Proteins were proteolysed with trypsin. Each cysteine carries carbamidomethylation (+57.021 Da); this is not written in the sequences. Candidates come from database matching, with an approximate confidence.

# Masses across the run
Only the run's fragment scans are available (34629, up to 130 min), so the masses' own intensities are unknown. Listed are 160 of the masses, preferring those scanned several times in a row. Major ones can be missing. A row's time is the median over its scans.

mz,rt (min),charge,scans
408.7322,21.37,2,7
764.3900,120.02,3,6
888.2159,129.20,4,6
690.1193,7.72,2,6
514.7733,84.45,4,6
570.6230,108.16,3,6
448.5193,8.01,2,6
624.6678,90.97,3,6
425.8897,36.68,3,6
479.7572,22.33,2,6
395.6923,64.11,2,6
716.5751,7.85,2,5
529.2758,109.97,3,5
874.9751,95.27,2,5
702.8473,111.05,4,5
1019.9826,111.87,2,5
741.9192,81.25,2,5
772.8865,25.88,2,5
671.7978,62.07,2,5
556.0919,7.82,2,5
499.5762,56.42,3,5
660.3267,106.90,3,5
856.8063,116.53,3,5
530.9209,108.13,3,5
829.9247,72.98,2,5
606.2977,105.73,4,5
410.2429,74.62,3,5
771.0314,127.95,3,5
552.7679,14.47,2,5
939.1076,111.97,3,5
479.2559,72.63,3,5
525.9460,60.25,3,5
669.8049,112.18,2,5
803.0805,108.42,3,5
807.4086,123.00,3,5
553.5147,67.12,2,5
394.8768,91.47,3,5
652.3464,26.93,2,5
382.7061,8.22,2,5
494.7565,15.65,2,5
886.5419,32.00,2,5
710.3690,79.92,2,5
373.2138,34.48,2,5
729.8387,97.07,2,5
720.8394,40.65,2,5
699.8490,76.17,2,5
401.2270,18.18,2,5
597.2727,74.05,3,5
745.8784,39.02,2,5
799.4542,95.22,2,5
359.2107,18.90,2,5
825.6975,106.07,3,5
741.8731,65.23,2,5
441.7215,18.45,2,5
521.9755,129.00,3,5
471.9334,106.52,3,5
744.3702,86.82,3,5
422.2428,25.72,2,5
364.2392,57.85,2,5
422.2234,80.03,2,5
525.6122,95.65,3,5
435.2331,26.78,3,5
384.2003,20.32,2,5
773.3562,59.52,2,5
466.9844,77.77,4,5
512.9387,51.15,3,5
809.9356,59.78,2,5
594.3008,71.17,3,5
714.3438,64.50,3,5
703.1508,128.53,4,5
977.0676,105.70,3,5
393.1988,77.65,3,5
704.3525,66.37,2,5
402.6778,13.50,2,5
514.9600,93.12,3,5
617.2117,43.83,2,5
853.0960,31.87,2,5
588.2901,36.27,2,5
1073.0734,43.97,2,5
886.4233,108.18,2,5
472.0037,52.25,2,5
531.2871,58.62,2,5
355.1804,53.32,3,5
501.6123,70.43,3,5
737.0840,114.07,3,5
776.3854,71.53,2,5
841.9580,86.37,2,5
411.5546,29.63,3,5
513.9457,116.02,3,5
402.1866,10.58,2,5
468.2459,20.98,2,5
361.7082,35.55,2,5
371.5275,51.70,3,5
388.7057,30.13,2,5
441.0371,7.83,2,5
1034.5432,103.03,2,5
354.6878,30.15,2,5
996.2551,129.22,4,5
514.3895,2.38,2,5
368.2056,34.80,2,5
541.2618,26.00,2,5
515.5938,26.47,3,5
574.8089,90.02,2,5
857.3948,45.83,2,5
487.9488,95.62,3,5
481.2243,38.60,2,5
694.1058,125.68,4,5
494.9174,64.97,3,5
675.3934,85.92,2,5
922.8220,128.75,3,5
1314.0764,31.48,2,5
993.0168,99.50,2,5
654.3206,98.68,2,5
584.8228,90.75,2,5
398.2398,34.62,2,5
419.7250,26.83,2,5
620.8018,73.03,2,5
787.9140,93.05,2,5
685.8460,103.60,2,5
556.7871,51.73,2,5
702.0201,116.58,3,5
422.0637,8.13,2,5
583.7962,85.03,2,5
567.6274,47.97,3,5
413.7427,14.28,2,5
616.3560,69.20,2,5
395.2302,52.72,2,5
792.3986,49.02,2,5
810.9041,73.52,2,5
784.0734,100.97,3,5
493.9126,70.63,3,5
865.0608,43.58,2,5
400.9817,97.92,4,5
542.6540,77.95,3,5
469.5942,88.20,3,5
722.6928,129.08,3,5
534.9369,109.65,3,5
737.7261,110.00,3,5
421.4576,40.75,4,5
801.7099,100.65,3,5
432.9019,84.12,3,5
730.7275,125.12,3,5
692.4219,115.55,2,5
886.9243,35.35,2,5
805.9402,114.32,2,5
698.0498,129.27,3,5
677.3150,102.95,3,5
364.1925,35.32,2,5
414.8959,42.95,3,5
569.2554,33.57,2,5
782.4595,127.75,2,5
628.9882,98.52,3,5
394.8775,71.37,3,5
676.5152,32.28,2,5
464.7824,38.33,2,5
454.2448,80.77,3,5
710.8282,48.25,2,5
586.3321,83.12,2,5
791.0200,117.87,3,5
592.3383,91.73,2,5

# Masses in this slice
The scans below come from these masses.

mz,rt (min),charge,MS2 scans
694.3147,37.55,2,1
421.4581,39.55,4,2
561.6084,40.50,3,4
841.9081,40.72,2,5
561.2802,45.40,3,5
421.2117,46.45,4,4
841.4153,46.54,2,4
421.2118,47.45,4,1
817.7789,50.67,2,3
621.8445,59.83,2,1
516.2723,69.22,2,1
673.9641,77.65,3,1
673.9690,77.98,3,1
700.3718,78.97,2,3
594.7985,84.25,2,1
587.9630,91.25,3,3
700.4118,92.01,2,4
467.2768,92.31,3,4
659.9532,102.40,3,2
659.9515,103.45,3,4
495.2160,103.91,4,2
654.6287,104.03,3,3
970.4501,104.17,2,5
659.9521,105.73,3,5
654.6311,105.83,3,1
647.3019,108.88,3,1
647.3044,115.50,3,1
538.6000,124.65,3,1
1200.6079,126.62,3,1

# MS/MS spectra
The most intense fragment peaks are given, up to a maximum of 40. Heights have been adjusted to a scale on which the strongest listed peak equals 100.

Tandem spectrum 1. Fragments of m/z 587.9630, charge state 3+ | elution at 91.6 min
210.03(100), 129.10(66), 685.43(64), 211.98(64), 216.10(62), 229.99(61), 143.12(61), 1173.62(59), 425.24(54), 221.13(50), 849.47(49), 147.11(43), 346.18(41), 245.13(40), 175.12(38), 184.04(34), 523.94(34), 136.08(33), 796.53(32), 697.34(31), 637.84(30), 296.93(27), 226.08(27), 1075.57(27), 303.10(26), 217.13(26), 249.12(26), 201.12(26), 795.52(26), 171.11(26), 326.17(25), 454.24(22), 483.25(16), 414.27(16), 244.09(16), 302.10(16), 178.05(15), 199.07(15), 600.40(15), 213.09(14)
Plausible peptides: {"NEPFTPEDFPAIEKK": 0.90}
Fragment annotation:
mz,ion
147.11,y1
685.43,y6
1173.62,y10
637.84,y11(2+)
244.09,b2
129.10,y1-H2O
226.08,b2-H2O
216.10,a2
346.18,PFT internal

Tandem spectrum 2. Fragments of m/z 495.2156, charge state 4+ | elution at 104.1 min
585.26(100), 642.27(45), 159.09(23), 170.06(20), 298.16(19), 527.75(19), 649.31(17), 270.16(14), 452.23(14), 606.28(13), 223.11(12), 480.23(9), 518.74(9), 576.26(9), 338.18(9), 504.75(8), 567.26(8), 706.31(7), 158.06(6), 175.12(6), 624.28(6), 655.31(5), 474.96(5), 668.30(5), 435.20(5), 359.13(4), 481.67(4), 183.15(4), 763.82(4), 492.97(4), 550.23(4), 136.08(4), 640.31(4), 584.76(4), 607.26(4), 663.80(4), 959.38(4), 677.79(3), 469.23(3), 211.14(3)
Plausible peptides: {"SYAHLFSPLGGDAGDNYR with a calcium ion in place of two protons (+37.947 Da); the site is not settled": 0.40, "none of these": 0.60}
Fragment annotation:
mz,ion
175.12,y1
338.18,y2
452.23,y3
567.26,y4
624.28,y5
481.67,y9(2+)
642.27,b12(2+)
677.79,b13(2+)
706.31,b14(2+)
763.82,b15(2+)
435.20,y3-NH3
550.23,y4-NH3
223.11,a2
136.08,imm(Y)

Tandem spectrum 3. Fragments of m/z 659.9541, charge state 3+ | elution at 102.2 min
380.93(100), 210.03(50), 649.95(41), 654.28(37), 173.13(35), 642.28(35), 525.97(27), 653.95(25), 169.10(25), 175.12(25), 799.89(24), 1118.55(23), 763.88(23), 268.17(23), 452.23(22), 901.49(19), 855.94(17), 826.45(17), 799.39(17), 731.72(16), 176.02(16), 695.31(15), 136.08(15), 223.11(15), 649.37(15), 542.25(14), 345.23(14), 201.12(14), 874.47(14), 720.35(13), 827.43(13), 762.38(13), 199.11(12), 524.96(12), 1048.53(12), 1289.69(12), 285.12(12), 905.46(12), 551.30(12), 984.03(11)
Plausible peptides: unknown

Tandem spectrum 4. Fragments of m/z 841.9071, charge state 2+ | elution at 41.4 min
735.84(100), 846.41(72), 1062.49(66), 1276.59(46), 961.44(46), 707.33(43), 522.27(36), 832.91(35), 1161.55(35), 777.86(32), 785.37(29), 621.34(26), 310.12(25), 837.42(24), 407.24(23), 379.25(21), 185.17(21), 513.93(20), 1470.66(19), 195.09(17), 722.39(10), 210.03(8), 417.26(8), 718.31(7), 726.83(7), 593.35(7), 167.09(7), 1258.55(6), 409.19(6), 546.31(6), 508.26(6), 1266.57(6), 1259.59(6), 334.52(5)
Plausible peptides: {"IVGHDVTN[+0.9840]GNEEGGRK": 0.99}
Fragment annotation:
mz,ion
417.26,y4
546.31,y5
846.41,y8
961.44,y9
1062.49,y10
1161.55,y11
1276.59,y12
707.33,y13(2+)
1470.66,y14
735.84,y14(2+)
785.37,y15(2+)
407.24,b4
522.27,b5
621.34,b6
722.39,b7
837.42,b8
1266.57,b12
726.83,y14-H2O(2+)
185.17,a2
379.25,a4
593.35,a6
832.91,parent-H2O(2+)
167.09,GH-CO internal
195.09,GH internal
310.12,GHD internal
409.19,VGHD internal

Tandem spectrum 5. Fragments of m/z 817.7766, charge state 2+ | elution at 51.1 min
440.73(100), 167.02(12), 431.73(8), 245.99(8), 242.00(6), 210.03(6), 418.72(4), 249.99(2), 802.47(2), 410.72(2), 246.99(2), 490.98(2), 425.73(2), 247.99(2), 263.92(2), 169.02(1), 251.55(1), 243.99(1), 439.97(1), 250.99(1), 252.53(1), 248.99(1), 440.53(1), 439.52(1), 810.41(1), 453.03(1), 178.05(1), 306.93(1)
Plausible peptides: unknown

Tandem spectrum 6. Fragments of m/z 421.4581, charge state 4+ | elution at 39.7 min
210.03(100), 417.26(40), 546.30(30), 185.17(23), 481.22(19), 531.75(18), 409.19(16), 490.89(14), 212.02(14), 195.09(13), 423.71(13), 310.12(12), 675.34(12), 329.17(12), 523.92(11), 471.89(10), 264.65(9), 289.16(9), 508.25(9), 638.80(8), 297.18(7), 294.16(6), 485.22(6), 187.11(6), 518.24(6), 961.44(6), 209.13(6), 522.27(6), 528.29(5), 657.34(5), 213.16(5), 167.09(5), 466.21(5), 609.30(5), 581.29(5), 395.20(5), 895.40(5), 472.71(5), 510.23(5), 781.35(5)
The same neutral mass as scan 4, in a different charge state, but 2 min earlier. Recurring here: scan 4's b5, y4, y5 and y9.
Plausible peptides: {"IVGHDVTN[+0.9840]GNEEGGRK": 0.99}
Fragment annotation:
mz,ion
417.26,y4
209.13,y4(2+)
546.30,y5
675.34,y6
395.20,y7(2+)
423.71,y8(2+)
961.44,y9
481.22,y9(2+)
531.75,y10(2+)
581.29,y11(2+)
638.80,y12(2+)
471.89,y13(3+)
490.89,y14(3+)
523.92,y15(3+)
213.16,b2
522.27,b5
528.29,y5-H2O
264.65,y5-H2O(2+)
657.34,y6-H2O
329.17,y6-H2O(2+)
472.71,y9-NH3(2+)
185.17,a2
167.09,GH-CO internal
195.09,GH internal
294.16,VGH internal
310.12,GHD internal
409.19,VGHD internal

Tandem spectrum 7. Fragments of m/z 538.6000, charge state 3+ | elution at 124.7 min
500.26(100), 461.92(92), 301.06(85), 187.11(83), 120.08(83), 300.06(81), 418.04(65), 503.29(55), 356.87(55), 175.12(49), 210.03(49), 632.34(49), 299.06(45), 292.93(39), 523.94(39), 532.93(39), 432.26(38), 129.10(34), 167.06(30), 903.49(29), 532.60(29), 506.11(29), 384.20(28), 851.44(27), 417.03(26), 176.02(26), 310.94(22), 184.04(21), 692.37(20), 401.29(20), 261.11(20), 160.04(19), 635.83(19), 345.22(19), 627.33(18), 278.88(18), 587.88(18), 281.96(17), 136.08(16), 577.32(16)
Plausible peptides: {"DDLQLNYALELLR + a calcium ion in place of two protons (+37.947 Da) (site open)": 0.40, "none of these": 0.60}
Fragment annotation:
mz,ion
175.12,y1
401.29,y3
635.83,y10(2+)
692.37,y11(2+)
461.92,y11(3+)
500.26,y12(3+)
532.60,parent-H2O(3+)
532.93,parent-NH3(3+)
136.08,imm(Y)

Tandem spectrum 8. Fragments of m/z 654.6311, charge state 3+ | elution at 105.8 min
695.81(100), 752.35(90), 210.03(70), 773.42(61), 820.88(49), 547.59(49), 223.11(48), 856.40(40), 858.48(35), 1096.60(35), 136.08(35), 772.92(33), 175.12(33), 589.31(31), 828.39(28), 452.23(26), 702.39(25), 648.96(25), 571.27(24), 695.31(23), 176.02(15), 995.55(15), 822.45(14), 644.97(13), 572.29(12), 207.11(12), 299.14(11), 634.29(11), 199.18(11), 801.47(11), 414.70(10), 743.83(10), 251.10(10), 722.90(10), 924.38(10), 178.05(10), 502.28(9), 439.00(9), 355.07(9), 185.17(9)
Plausible peptides: {"SYAHLFSPLGGDAGDNYR + a sodium ion in place of a proton (+21.982 Da) (site open)": 0.40, "none of these": 0.60}
Fragment annotation:
mz,ion
175.12,y1
452.23,y3
695.31,y6
695.81,y13(2+)
752.35,y14(2+)
820.88,y15(2+)
547.59,y15(3+)
856.40,y16(2+)
251.10,b2
572.29,b5
634.29,b12(2+)
743.83,y14-NH3(2+)
223.11,a2
648.96,parent-NH3(3+)
136.08,imm(Y)

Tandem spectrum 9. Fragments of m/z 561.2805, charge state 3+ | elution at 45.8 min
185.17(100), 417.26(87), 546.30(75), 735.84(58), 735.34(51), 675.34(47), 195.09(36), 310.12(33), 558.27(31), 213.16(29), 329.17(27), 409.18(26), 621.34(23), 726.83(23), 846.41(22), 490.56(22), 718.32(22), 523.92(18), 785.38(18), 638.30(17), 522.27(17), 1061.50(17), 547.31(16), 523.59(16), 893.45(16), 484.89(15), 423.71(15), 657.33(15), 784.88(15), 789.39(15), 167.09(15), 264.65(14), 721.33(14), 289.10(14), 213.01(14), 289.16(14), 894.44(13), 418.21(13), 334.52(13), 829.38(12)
Relative to scan 4, the neutral mass is about 0.98 Da lighter. Recurring here: that scan's b5, b6, y4, y5 and y8. Shifted by that mass, divided by the ion's charge: scan 4's y10 to 1061.50, y14(2+) to 735.34, y15(2+) to 784.88.
Plausible peptides: {"IVGHDVTNGNEEGGRK": 0.99}
Fragment annotation:
mz,ion
417.26,y4
546.30,y5
675.34,y6
789.39,y7
846.41,y8
423.71,y8(2+)
1061.50,y10
638.30,y12(2+)
735.34,y14(2+)
490.56,y14(3+)
784.88,y15(2+)
523.59,y15(3+)
213.16,b2
522.27,b5
621.34,b6
893.45,b9
264.65,y5-H2O(2+)
657.33,y6-H2O
329.17,y6-H2O(2+)
829.38,y8-NH3
726.83,y14-NH3(2+)
185.17,a2
167.09,GH-CO internal
195.09,GH internal
310.12,GHD internal
409.18,VGHD internal
523.92,y15(3+) isotope
735.84,y14(2+) isotope
785.38,y15(2+) isotope

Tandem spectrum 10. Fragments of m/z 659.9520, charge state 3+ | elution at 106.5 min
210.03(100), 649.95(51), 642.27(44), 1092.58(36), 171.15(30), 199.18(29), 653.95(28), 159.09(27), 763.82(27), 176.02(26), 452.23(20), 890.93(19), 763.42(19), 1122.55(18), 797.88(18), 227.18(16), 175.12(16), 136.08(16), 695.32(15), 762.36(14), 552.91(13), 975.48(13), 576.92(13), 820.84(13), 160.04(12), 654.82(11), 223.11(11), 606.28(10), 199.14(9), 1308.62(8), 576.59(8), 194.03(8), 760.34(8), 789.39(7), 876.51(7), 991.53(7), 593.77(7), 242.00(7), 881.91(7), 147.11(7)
Plausible peptides: not identified

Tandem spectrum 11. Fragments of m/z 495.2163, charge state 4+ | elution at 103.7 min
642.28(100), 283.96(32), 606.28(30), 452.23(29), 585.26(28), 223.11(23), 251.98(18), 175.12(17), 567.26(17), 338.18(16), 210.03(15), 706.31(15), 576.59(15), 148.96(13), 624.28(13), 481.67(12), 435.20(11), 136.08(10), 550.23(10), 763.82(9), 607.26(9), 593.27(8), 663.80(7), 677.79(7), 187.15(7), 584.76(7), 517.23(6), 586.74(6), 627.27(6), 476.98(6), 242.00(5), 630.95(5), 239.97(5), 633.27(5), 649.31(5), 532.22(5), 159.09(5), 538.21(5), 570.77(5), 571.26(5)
Plausible peptides: {"SYAHLFSPLGGDAGDNYR, carrying a calcium ion in place of two protons (+37.947 Da) at an undetermined site": 0.90}
Fragment annotation:
mz,ion
175.12,y1
338.18,y2
452.23,y3
567.26,y4
624.28,y5
481.67,y9(2+)
538.21,y10(2+)
586.74,y11(2+)
576.59,y16(3+)
630.95,y17(3+)
642.28,b12(2+)
677.79,b13(2+)
706.31,b14(2+)
763.82,b15(2+)
435.20,y3-NH3
550.23,y4-NH3
607.26,y5-NH3
633.27,b12-H2O(2+)
223.11,a2
136.08,imm(Y)

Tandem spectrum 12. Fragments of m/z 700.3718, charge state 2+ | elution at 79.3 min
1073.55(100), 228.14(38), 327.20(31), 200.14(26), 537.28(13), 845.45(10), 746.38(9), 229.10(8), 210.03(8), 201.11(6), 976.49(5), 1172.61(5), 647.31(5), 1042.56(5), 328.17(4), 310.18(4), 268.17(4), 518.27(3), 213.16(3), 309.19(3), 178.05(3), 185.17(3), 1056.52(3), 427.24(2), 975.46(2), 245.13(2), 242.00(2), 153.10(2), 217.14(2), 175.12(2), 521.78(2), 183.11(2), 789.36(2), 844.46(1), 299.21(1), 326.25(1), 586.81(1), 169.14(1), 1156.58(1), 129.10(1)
Plausible peptides: no reliable match

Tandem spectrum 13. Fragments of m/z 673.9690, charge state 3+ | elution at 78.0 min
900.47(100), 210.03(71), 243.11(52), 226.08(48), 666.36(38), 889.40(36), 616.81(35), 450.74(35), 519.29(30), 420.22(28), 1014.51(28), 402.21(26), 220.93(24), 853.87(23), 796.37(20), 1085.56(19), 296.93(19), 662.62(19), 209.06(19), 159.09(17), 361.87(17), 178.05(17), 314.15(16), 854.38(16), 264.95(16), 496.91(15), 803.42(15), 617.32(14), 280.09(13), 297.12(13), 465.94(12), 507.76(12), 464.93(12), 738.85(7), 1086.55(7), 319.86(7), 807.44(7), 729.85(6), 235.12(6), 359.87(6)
Plausible peptides: {"NQADDEDFANPHFVSTGR": 0.90}
Fragment annotation:
mz,ion
420.22,y4
519.29,y5
666.36,y6
803.42,y7
402.21,y7(2+)
900.47,y8
450.74,y8(2+)
1014.51,y9
507.76,y9(2+)
1085.56,y10
616.81,y11(2+)
738.85,y13(2+)
796.37,y14(2+)
853.87,y15(2+)
889.40,y16(2+)
243.11,b2
314.15,b3
729.85,y13-H2O(2+)
226.08,b2-NH3
297.12,b3-NH3
235.12,PH internal

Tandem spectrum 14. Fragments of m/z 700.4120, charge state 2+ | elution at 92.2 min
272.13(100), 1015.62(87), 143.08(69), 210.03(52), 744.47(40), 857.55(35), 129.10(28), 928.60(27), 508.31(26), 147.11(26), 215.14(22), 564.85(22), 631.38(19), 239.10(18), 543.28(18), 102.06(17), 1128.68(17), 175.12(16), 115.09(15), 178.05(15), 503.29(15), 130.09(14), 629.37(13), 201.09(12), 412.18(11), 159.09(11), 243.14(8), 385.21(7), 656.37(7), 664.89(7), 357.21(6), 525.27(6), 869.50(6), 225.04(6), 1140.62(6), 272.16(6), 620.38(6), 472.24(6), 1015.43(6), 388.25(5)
Plausible peptides: {"AAEISAILKDQIK": 0.99}
Fragment annotation:
mz,ion
147.11,y1
388.25,y3
503.29,y4
631.38,y5
744.47,y6
857.55,y7
928.60,y8
1015.62,y9
508.31,y9(2+)
1128.68,y10
564.85,y10(2+)
629.37,y11(2+)
664.89,y12(2+)
143.08,b2
272.13,b3
385.21,b4
472.24,b5
543.28,b6
656.37,b7
1140.62,b11
129.10,y1-H2O
130.09,y1-NH3
620.38,y11-H2O(2+)
525.27,b6-H2O
115.09,a2
357.21,a4
201.09,AE internal
215.14,EI-CO internal
243.14,EI internal
102.06,imm(E)

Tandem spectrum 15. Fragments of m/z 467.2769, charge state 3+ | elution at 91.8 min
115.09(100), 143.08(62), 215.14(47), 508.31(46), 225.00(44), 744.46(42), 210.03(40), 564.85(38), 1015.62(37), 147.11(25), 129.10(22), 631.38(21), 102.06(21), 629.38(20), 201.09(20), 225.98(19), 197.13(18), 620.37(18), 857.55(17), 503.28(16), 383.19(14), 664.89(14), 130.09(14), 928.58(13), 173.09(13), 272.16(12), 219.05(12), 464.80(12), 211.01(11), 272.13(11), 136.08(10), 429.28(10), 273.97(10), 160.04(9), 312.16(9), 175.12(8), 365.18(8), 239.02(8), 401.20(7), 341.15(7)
The same neutral mass as scan 14, in a different charge state and at about the same time. The peaks in common include scan 14's y6, y7, y8, y9, y9(2+), y10(2+), y11(2+) and y12(2+).
Plausible peptides: {"AAEISAILKDQIK": 0.99}
Fragment annotation:
mz,ion
147.11,y1
503.28,y4
631.38,y5
744.46,y6
857.55,y7
429.28,y7(2+)
928.58,y8
464.80,y8(2+)
1015.62,y9
508.31,y9(2+)
564.85,y10(2+)
629.38,y11(2+)
664.89,y12(2+)
143.08,b2
272.13,b3
129.10,y1-H2O
130.09,y1-NH3
620.37,y11-H2O(2+)
115.09,a2
173.09,AE-CO internal
201.09,AE internal
401.20,AEIS internal
102.06,imm(E)

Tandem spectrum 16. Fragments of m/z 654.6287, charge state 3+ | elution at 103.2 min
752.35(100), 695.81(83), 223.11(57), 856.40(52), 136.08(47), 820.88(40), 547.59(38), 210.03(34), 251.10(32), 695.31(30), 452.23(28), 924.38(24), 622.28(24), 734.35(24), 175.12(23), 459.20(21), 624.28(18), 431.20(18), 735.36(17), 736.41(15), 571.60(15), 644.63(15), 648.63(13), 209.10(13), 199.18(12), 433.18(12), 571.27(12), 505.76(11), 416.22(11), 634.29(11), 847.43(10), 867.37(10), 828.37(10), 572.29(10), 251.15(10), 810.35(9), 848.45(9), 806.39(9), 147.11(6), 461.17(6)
Plausible peptides: no peptide assigned

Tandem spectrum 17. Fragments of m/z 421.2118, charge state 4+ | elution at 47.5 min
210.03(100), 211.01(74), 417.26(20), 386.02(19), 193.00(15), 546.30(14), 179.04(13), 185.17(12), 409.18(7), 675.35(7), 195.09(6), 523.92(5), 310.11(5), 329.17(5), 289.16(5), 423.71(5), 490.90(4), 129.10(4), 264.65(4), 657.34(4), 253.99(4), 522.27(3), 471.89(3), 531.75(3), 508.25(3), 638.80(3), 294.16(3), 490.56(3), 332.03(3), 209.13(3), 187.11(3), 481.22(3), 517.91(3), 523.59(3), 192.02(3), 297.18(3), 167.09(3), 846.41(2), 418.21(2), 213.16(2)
The same neutral mass as scan 9, in a different charge state, but 2 min later. Shared peaks include that scan's b5, y4, y5, y6, y8, y8(2+), y14(3+) and y15(3+).
Plausible peptides: {"IVGHDVTNGNEEGGRK": 0.90}
Fragment annotation:
mz,ion
417.26,y4
209.13,y4(2+)
546.30,y5
675.35,y6
846.41,y8
423.71,y8(2+)
490.56,y14(3+)
523.59,y15(3+)
213.16,b2
522.27,b5
129.10,y1-H2O
264.65,y5-H2O(2+)
657.34,y6-H2O
329.17,y6-H2O(2+)
185.17,a2
294.16,VGH internal
310.11,GHD internal
409.18,VGHD internal
490.90,y14(3+) isotope

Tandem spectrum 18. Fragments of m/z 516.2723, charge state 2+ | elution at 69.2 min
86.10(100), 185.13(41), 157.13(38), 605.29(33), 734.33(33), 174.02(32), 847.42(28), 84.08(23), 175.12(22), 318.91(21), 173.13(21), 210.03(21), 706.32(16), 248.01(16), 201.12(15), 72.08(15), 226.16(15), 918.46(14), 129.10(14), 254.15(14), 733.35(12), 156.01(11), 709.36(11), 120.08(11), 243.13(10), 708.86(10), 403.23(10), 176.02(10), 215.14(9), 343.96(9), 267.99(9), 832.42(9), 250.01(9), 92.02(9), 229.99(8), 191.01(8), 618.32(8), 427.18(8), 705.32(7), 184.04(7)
Plausible peptides: {"LALESDLDR": 0.99}
Fragment annotation:
mz,ion
175.12,y1
403.23,y3
605.29,y5
734.33,y6
847.42,y7
918.46,y8
185.13,b2
157.13,a2
215.14,LE-CO internal
243.13,LE internal
86.10,imm(L/I)

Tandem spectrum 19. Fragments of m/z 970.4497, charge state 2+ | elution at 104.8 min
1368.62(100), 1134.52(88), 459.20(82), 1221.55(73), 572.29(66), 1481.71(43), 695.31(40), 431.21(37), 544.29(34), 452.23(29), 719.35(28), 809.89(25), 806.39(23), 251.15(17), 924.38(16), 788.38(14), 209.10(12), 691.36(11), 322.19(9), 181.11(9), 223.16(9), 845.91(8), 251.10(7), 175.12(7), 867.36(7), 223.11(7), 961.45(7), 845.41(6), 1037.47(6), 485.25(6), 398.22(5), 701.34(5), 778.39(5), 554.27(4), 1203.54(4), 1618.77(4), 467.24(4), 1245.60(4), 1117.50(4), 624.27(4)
Relative to scan 11, the neutral mass is about 37.95 Da lighter. Shared peaks include that scan's y1, y3 and y5.
Plausible peptides: {"SYAHLFSPLGGDAGDNYR": 0.99}
Fragment annotation:
mz,ion
175.12,y1
452.23,y3
624.27,y5
695.31,y6
867.36,y8
924.38,y9
1037.47,y10
1134.52,y11
1221.55,y12
1368.62,y13
1481.71,y14
1618.77,y15
809.89,y15(2+)
845.41,y16(2+)
251.10,b2
459.20,b4
572.29,b5
719.35,b6
806.39,b7
1245.60,b12
1117.50,y11-NH3
1203.54,y12-H2O
554.27,b5-H2O
701.34,b6-H2O
788.38,b7-H2O
223.11,a2
431.21,a4
544.29,a5
691.36,a6
778.39,a7
961.45,parent-H2O(2+)
181.11,AH-CO internal
209.10,AH internal
223.16,HL-CO internal
251.15,HL internal
322.19,AHL internal
398.22,HLF internal
485.25,YAHL internal
845.91,y16(2+) isotope

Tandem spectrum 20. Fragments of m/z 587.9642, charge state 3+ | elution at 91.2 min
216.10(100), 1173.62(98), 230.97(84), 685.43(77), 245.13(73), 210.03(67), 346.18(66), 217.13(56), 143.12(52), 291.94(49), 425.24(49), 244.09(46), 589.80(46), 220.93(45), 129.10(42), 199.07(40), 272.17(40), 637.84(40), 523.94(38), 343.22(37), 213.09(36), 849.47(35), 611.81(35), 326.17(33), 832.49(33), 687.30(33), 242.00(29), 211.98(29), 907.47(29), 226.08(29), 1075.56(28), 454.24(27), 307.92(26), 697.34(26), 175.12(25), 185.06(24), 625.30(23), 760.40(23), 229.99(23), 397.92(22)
Same precursor as scan 1 and at about the same time. Shared peaks include that scan's b2, y6, y10 and y11(2+).
Plausible peptides: {"NEPFTPEDFPAIEKK": 0.90}
Fragment annotation:
mz,ion
685.43,y6
343.22,y6(2+)
832.49,y7
1173.62,y10
637.84,y11(2+)
244.09,b2
129.10,y1-H2O
226.08,b2-H2O
216.10,a2
346.18,PFT internal
687.30,PFTPED internal

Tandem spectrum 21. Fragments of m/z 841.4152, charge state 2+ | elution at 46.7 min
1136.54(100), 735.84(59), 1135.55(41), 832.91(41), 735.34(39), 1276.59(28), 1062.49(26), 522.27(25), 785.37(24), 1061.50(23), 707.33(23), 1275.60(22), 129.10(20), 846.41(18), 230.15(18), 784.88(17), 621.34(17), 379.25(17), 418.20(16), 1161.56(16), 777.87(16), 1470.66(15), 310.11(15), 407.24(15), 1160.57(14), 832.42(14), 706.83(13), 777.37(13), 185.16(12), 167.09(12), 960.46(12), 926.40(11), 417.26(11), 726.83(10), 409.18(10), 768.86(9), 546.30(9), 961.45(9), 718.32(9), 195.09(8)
The same neutral mass as scan 17, in a different charge state. Shared peaks include that scan's b5, y4, y5 and y8.
Plausible peptides: {"IVGHDVTNGNEEGGRK": 0.99}
Fragment annotation:
mz,ion
417.26,y4
546.30,y5
846.41,y8
960.46,y9
1061.50,y10
1160.57,y11
1275.60,y12
706.83,y13(2+)
735.34,y14(2+)
784.88,y15(2+)
407.24,b4
522.27,b5
621.34,b6
1136.54,b11
129.10,y1-H2O
726.83,y14-NH3(2+)
185.16,a2
379.25,a4
832.42,parent-H2O(2+)
832.91,parent-NH3(2+)
167.09,GH-CO internal
195.09,GH internal
310.11,GHD internal
409.18,VGHD internal
707.33,y13(2+) isotope
735.84,y14(2+) isotope
785.37,y15(2+) isotope
1062.49,y10 isotope

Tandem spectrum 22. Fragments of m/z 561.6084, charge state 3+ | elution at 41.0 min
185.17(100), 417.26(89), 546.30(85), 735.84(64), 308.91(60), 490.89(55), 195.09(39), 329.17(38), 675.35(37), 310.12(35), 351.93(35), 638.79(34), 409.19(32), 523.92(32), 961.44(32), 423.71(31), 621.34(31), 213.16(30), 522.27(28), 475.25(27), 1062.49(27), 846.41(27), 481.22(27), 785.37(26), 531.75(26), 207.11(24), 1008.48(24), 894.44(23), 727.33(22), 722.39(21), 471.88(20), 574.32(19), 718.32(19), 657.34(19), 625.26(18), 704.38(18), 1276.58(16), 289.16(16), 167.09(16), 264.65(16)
Same neutral mass as scan 6, at another charge. Recurring here: that scan's y8(2+), y9, y9(2+), y10(2+), y12(2+), y13(3+), y14(3+) and y15(3+).
Plausible peptides: {"IVGHDVTN[+0.9840]GNEEGGRK": 0.99}
Fragment annotation:
mz,ion
417.26,y4
546.30,y5
675.35,y6
846.41,y8
423.71,y8(2+)
961.44,y9
481.22,y9(2+)
1062.49,y10
531.75,y10(2+)
1276.58,y12
638.79,y12(2+)
471.88,y13(3+)
735.84,y14(2+)
490.89,y14(3+)
785.37,y15(2+)
523.92,y15(3+)
213.16,b2
522.27,b5
621.34,b6
722.39,b7
894.44,b9
1008.48,b10
264.65,y5-H2O(2+)
657.34,y6-H2O
329.17,y6-H2O(2+)
727.33,y14-NH3(2+)
704.38,b7-H2O
185.17,a2
167.09,GH-CO internal
195.09,GH internal
310.12,GHD internal
409.19,VGHD internal

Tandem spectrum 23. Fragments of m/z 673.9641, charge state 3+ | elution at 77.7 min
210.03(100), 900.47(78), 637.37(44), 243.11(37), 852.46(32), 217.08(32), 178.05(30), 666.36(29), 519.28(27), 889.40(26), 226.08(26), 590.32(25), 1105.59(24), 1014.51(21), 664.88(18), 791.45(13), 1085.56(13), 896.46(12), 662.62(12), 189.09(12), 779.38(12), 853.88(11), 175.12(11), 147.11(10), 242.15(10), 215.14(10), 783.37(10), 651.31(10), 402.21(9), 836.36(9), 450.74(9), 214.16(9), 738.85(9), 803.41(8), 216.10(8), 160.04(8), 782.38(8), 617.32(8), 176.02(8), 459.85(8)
Same precursor as scan 13 and at about the same time. Shared peaks include scan 13's y7(2+), y8, y8(2+), y9, y10, y13(2+), y15(2+) and y16(2+).
Plausible peptides: {"NQADDEDFANPHFVSTGR": 0.99}
Fragment annotation:
mz,ion
175.12,y1
519.28,y5
666.36,y6
803.41,y7
402.21,y7(2+)
900.47,y8
450.74,y8(2+)
1014.51,y9
1085.56,y10
738.85,y13(2+)
853.88,y15(2+)
889.40,y16(2+)
243.11,b2
226.08,b2-NH3

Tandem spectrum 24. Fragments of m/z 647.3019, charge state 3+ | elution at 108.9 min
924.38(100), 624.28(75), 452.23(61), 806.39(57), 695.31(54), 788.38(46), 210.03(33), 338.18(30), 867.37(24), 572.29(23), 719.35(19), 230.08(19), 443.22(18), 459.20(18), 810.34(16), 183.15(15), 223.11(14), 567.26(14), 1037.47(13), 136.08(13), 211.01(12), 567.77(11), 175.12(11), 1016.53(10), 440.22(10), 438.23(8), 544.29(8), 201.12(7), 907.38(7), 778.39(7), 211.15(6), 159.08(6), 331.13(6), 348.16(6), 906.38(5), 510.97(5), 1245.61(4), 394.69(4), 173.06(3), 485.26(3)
Same neutral mass as scan 19, in a different charge state, but 4 min later. Recurring here: scan 19's b7, y1, y3, y5, y6, y8, y9 and y10.
Plausible peptides: {"SYAHLFSPLGGDAGDNYR": 0.99}
Fragment annotation:
mz,ion
175.12,y1
338.18,y2
452.23,y3
567.26,y4
624.28,y5
695.31,y6
348.16,y6(2+)
810.34,y7
867.37,y8
924.38,y9
1037.47,y10
567.77,y11(2+)
459.20,b4
572.29,b5
719.35,b6
806.39,b7
1016.53,b9
906.38,y9-H2O
788.38,b7-H2O
394.69,b7-H2O(2+)
443.22,b8-H2O(2+)
223.11,a2
544.29,a5
778.39,a7
173.06,GD internal
183.15,PL-CO internal
211.15,PL internal
230.08,DN internal
440.22,PLGGD internal
485.26,YAHL internal
136.08,imm(Y)

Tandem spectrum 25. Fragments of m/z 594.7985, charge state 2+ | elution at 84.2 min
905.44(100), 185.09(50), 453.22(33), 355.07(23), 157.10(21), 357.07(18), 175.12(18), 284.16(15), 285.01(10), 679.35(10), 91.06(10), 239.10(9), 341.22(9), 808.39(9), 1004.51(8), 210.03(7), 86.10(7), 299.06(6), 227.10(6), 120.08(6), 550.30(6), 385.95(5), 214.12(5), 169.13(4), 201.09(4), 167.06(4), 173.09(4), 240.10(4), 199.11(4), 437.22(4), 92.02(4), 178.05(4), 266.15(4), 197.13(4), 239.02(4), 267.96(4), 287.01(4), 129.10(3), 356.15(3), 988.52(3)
Plausible peptides: {"SPVPEEIFDR": 0.99}
Fragment annotation:
mz,ion
175.12,y1
437.22,y3
550.30,y4
679.35,y5
808.39,y6
905.44,y7
453.22,y7(2+)
1004.51,y8
185.09,b2
284.16,b3
266.15,b3-H2O
157.10,a2
169.13,PV-CO internal
197.13,PV internal
199.11,PE-CO internal
227.10,PE internal
356.15,PEE internal
86.10,imm(L/I)
120.08,imm(F)

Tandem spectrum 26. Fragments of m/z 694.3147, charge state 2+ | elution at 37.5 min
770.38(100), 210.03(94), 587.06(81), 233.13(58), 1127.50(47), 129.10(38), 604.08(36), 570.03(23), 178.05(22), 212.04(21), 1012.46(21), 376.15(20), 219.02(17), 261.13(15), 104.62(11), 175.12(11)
Plausible peptides: {"PYDGGQPTNAPDR": 0.80, "none of these": 0.20}
Fragment annotation:
mz,ion
175.12,y1
770.38,y7
1012.46,y10
1127.50,y11
261.13,b2
376.15,b3
233.13,a2

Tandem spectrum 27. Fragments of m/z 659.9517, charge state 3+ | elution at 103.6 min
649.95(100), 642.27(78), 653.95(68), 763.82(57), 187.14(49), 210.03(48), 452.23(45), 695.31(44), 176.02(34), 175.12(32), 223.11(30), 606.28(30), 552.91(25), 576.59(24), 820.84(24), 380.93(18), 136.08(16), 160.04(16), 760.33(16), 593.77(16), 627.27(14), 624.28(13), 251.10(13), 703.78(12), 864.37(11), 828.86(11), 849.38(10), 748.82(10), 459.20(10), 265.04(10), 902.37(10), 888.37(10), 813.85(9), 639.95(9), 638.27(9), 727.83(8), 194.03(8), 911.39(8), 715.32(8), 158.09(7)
Same neutral mass as scan 11, at another charge and at about the same time. Shared peaks include scan 11's b12(2+), b15(2+), y1, y3, y5 and y16(3+).
Plausible peptides: {"SYAHLFSPLGGDAGDNYR with a calcium ion in place of two protons (+37.947 Da); the site is not settled": 0.90}
Fragment annotation:
mz,ion
175.12,y1
452.23,y3
624.28,y5
695.31,y6
703.78,y13(2+)
760.33,y14(2+)
828.86,y15(2+)
552.91,y15(3+)
864.37,y16(2+)
576.59,y16(3+)
251.10,b2
459.20,b4
642.27,b12(2+)
763.82,b15(2+)
820.84,b16(2+)
902.37,b17(2+)
158.09,y1-NH3
223.11,a2
653.95,parent-H2O(3+)
136.08,imm(Y)

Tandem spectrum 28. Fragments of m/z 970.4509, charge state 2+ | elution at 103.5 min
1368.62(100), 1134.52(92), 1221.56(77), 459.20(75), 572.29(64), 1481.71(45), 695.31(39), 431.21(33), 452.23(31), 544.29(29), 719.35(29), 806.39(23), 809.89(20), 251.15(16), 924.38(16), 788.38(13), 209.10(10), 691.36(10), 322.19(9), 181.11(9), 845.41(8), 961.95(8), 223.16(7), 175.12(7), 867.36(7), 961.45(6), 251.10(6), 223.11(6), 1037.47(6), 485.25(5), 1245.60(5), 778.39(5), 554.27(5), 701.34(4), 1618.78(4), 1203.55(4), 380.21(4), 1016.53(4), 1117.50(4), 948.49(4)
Same precursor as scan 19. Shared peaks include scan 19's y10, y11, y12, y13, y14, y15, y15(2+) and y16(2+).
Plausible peptides: {"SYAHLFSPLGGDAGDNYR": 0.99}
Fragment annotation:
mz,ion
175.12,y1
452.23,y3
695.31,y6
867.36,y8
924.38,y9
1037.47,y10
1134.52,y11
1221.56,y12
1368.62,y13
1481.71,y14
1618.78,y15
809.89,y15(2+)
845.41,y16(2+)
251.10,b2
459.20,b4
572.29,b5
719.35,b6
806.39,b7
1016.53,b9
1245.60,b12
1117.50,y11-NH3
1203.55,y12-H2O
554.27,b5-H2O
701.34,b6-H2O
788.38,b7-H2O
223.11,a2
431.21,a4
544.29,a5
691.36,a6
778.39,a7
961.45,parent-H2O(2+)
961.95,parent-NH3(2+)
181.11,AH-CO internal
209.10,AH internal
223.16,HL-CO internal
251.15,HL internal
322.19,AHL internal
485.25,YAHL internal

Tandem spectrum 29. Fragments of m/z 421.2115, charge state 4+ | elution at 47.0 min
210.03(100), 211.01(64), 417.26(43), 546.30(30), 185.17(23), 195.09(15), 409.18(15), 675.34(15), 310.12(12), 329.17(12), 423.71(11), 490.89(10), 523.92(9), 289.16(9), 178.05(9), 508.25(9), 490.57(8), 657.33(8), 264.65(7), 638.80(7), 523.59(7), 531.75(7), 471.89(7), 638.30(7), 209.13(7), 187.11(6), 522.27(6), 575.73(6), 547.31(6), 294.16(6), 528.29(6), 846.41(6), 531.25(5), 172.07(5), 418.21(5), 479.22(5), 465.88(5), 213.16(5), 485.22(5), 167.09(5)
The same neutral mass as scan 21, at another charge and at about the same time. The peaks in common include that scan's b5, y4, y5 and y8.
Plausible peptides: {"IVGHDVTNGNEEGGRK": 0.99}
Fragment annotation:
mz,ion
417.26,y4
209.13,y4(2+)
546.30,y5
675.34,y6
846.41,y8
423.71,y8(2+)
531.25,y10(2+)
638.30,y12(2+)
490.57,y14(3+)
523.59,y15(3+)
213.16,b2
522.27,b5
528.29,y5-H2O
264.65,y5-H2O(2+)
657.33,y6-H2O
329.17,y6-H2O(2+)
185.17,a2
294.16,VGH internal
310.12,GHD internal
409.18,VGHD internal
523.92,y15(3+) isotope
638.80,y12(2+) isotope

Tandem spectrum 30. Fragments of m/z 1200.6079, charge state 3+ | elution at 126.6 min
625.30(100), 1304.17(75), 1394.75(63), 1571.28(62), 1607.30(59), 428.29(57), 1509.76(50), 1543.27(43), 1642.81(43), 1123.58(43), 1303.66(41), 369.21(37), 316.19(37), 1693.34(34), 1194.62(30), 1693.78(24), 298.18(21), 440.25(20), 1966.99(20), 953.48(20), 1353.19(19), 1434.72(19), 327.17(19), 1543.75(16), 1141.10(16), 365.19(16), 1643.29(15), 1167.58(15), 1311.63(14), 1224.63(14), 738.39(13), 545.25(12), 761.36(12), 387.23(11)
Plausible peptides: {"TLTAAGTDYVYYSLIEAEKN[+0.9840]GLTGISQLPYSMK picked at isotope +1": 0.90}
Fragment annotation:
mz,ion
365.19,y3
625.30,y5
738.39,y6
953.48,y8
1123.58,y10
1224.63,y11
1394.75,y13
1509.76,y14
1966.99,y18
1303.66,y23(2+)
1353.19,y24(2+)
1434.72,y25(2+)
1571.28,y28(2+)
316.19,b3
387.23,b4
298.18,b3-H2O
369.21,b4-H2O
440.25,b5-H2O

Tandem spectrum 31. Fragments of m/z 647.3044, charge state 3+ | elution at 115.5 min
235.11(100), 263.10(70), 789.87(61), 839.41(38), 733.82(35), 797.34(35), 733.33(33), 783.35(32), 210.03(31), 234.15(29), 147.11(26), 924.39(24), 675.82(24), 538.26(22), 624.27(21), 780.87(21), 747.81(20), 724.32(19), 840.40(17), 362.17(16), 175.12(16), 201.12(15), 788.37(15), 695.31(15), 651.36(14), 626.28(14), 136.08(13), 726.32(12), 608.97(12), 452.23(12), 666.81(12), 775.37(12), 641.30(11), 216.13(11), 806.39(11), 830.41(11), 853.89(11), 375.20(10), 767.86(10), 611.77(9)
The same neutral mass as scan 28, at another charge, but 12 min later. Shared peaks include that scan's b7, y1, y3, y6 and y9.
Plausible peptides: {"SYAHLFSPLGGDAGDNYR": 0.90}
Fragment annotation:
mz,ion
175.12,y1
452.23,y3
624.27,y5
695.31,y6
924.39,y9
806.39,b7
788.37,b7-H2O
641.30,parent-H2O(3+)
136.08,imm(Y)

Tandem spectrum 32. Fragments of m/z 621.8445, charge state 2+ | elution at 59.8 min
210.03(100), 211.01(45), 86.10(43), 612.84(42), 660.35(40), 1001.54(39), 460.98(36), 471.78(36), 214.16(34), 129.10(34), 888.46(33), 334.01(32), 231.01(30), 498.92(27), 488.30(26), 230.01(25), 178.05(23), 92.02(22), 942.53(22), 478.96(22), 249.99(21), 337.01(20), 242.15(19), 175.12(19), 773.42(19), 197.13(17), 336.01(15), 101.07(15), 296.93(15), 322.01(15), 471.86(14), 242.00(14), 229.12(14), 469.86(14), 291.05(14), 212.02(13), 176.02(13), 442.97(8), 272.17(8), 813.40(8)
Plausible peptides: {"LQIDRDQVQK": 0.35, "none of these": 0.65}
Fragment annotation:
mz,ion
773.42,y6
888.46,y7
1001.54,y8
242.15,b2
129.10,y1-H2O
214.16,a2
612.84,parent-H2O(2+)
86.10,imm(L/I)
101.07,imm(Q)

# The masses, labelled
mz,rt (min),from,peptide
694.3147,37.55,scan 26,PYDGGQPTNAPDR (uncertain)
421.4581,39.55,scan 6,IVGHDVTN[+0.9840]GNEEGGRK
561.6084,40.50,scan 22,IVGHDVTN[+0.9840]GNEEGGRK
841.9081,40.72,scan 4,IVGHDVTN[+0.9840]GNEEGGRK
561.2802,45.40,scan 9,IVGHDVTNGNEEGGRK
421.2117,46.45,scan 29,IVGHDVTNGNEEGGRK
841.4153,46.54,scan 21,IVGHDVTNGNEEGGRK
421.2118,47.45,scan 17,IVGHDVTNGNEEGGRK
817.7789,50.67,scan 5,unassigned
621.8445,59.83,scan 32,LQIDRDQVQK (only a guess)
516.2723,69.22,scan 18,LALESDLDR
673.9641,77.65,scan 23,NQADDEDFANPHFVSTGR
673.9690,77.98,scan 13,NQADDEDFANPHFVSTGR
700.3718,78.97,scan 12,unassigned
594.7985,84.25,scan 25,SPVPEEIFDR
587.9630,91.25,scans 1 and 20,NEPFTPEDFPAIEKK
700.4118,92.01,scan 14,AAEISAILKDQIK
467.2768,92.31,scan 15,AAEISAILKDQIK
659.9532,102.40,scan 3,unassigned
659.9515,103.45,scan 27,SYAHLFSPLGGDAGDNYR + a calcium ion in place of two protons (+37.947 Da) (site open)
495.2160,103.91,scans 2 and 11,"SYAHLFSPLGGDAGDNYR, carrying a calcium ion in place of two protons (+37.947 Da) at an undetermined site"
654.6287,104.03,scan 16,unassigned
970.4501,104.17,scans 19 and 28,SYAHLFSPLGGDAGDNYR
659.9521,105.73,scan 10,unassigned
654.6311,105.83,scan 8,"SYAHLFSPLGGDAGDNYR, carrying a sodium ion in place of a proton (+21.982 Da) at an undetermined site (only a guess)"
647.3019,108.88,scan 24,SYAHLFSPLGGDAGDNYR
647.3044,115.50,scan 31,SYAHLFSPLGGDAGDNYR
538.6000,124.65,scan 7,"DDLQLNYALELLR, carrying a calcium ion in place of two protons (+37.947 Da) at an undetermined site (only a guess)"
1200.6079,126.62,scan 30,TLTAAGTDYVYYSLIEAEKN[+0.9840]GLTGISQLPYSMK picked at isotope +1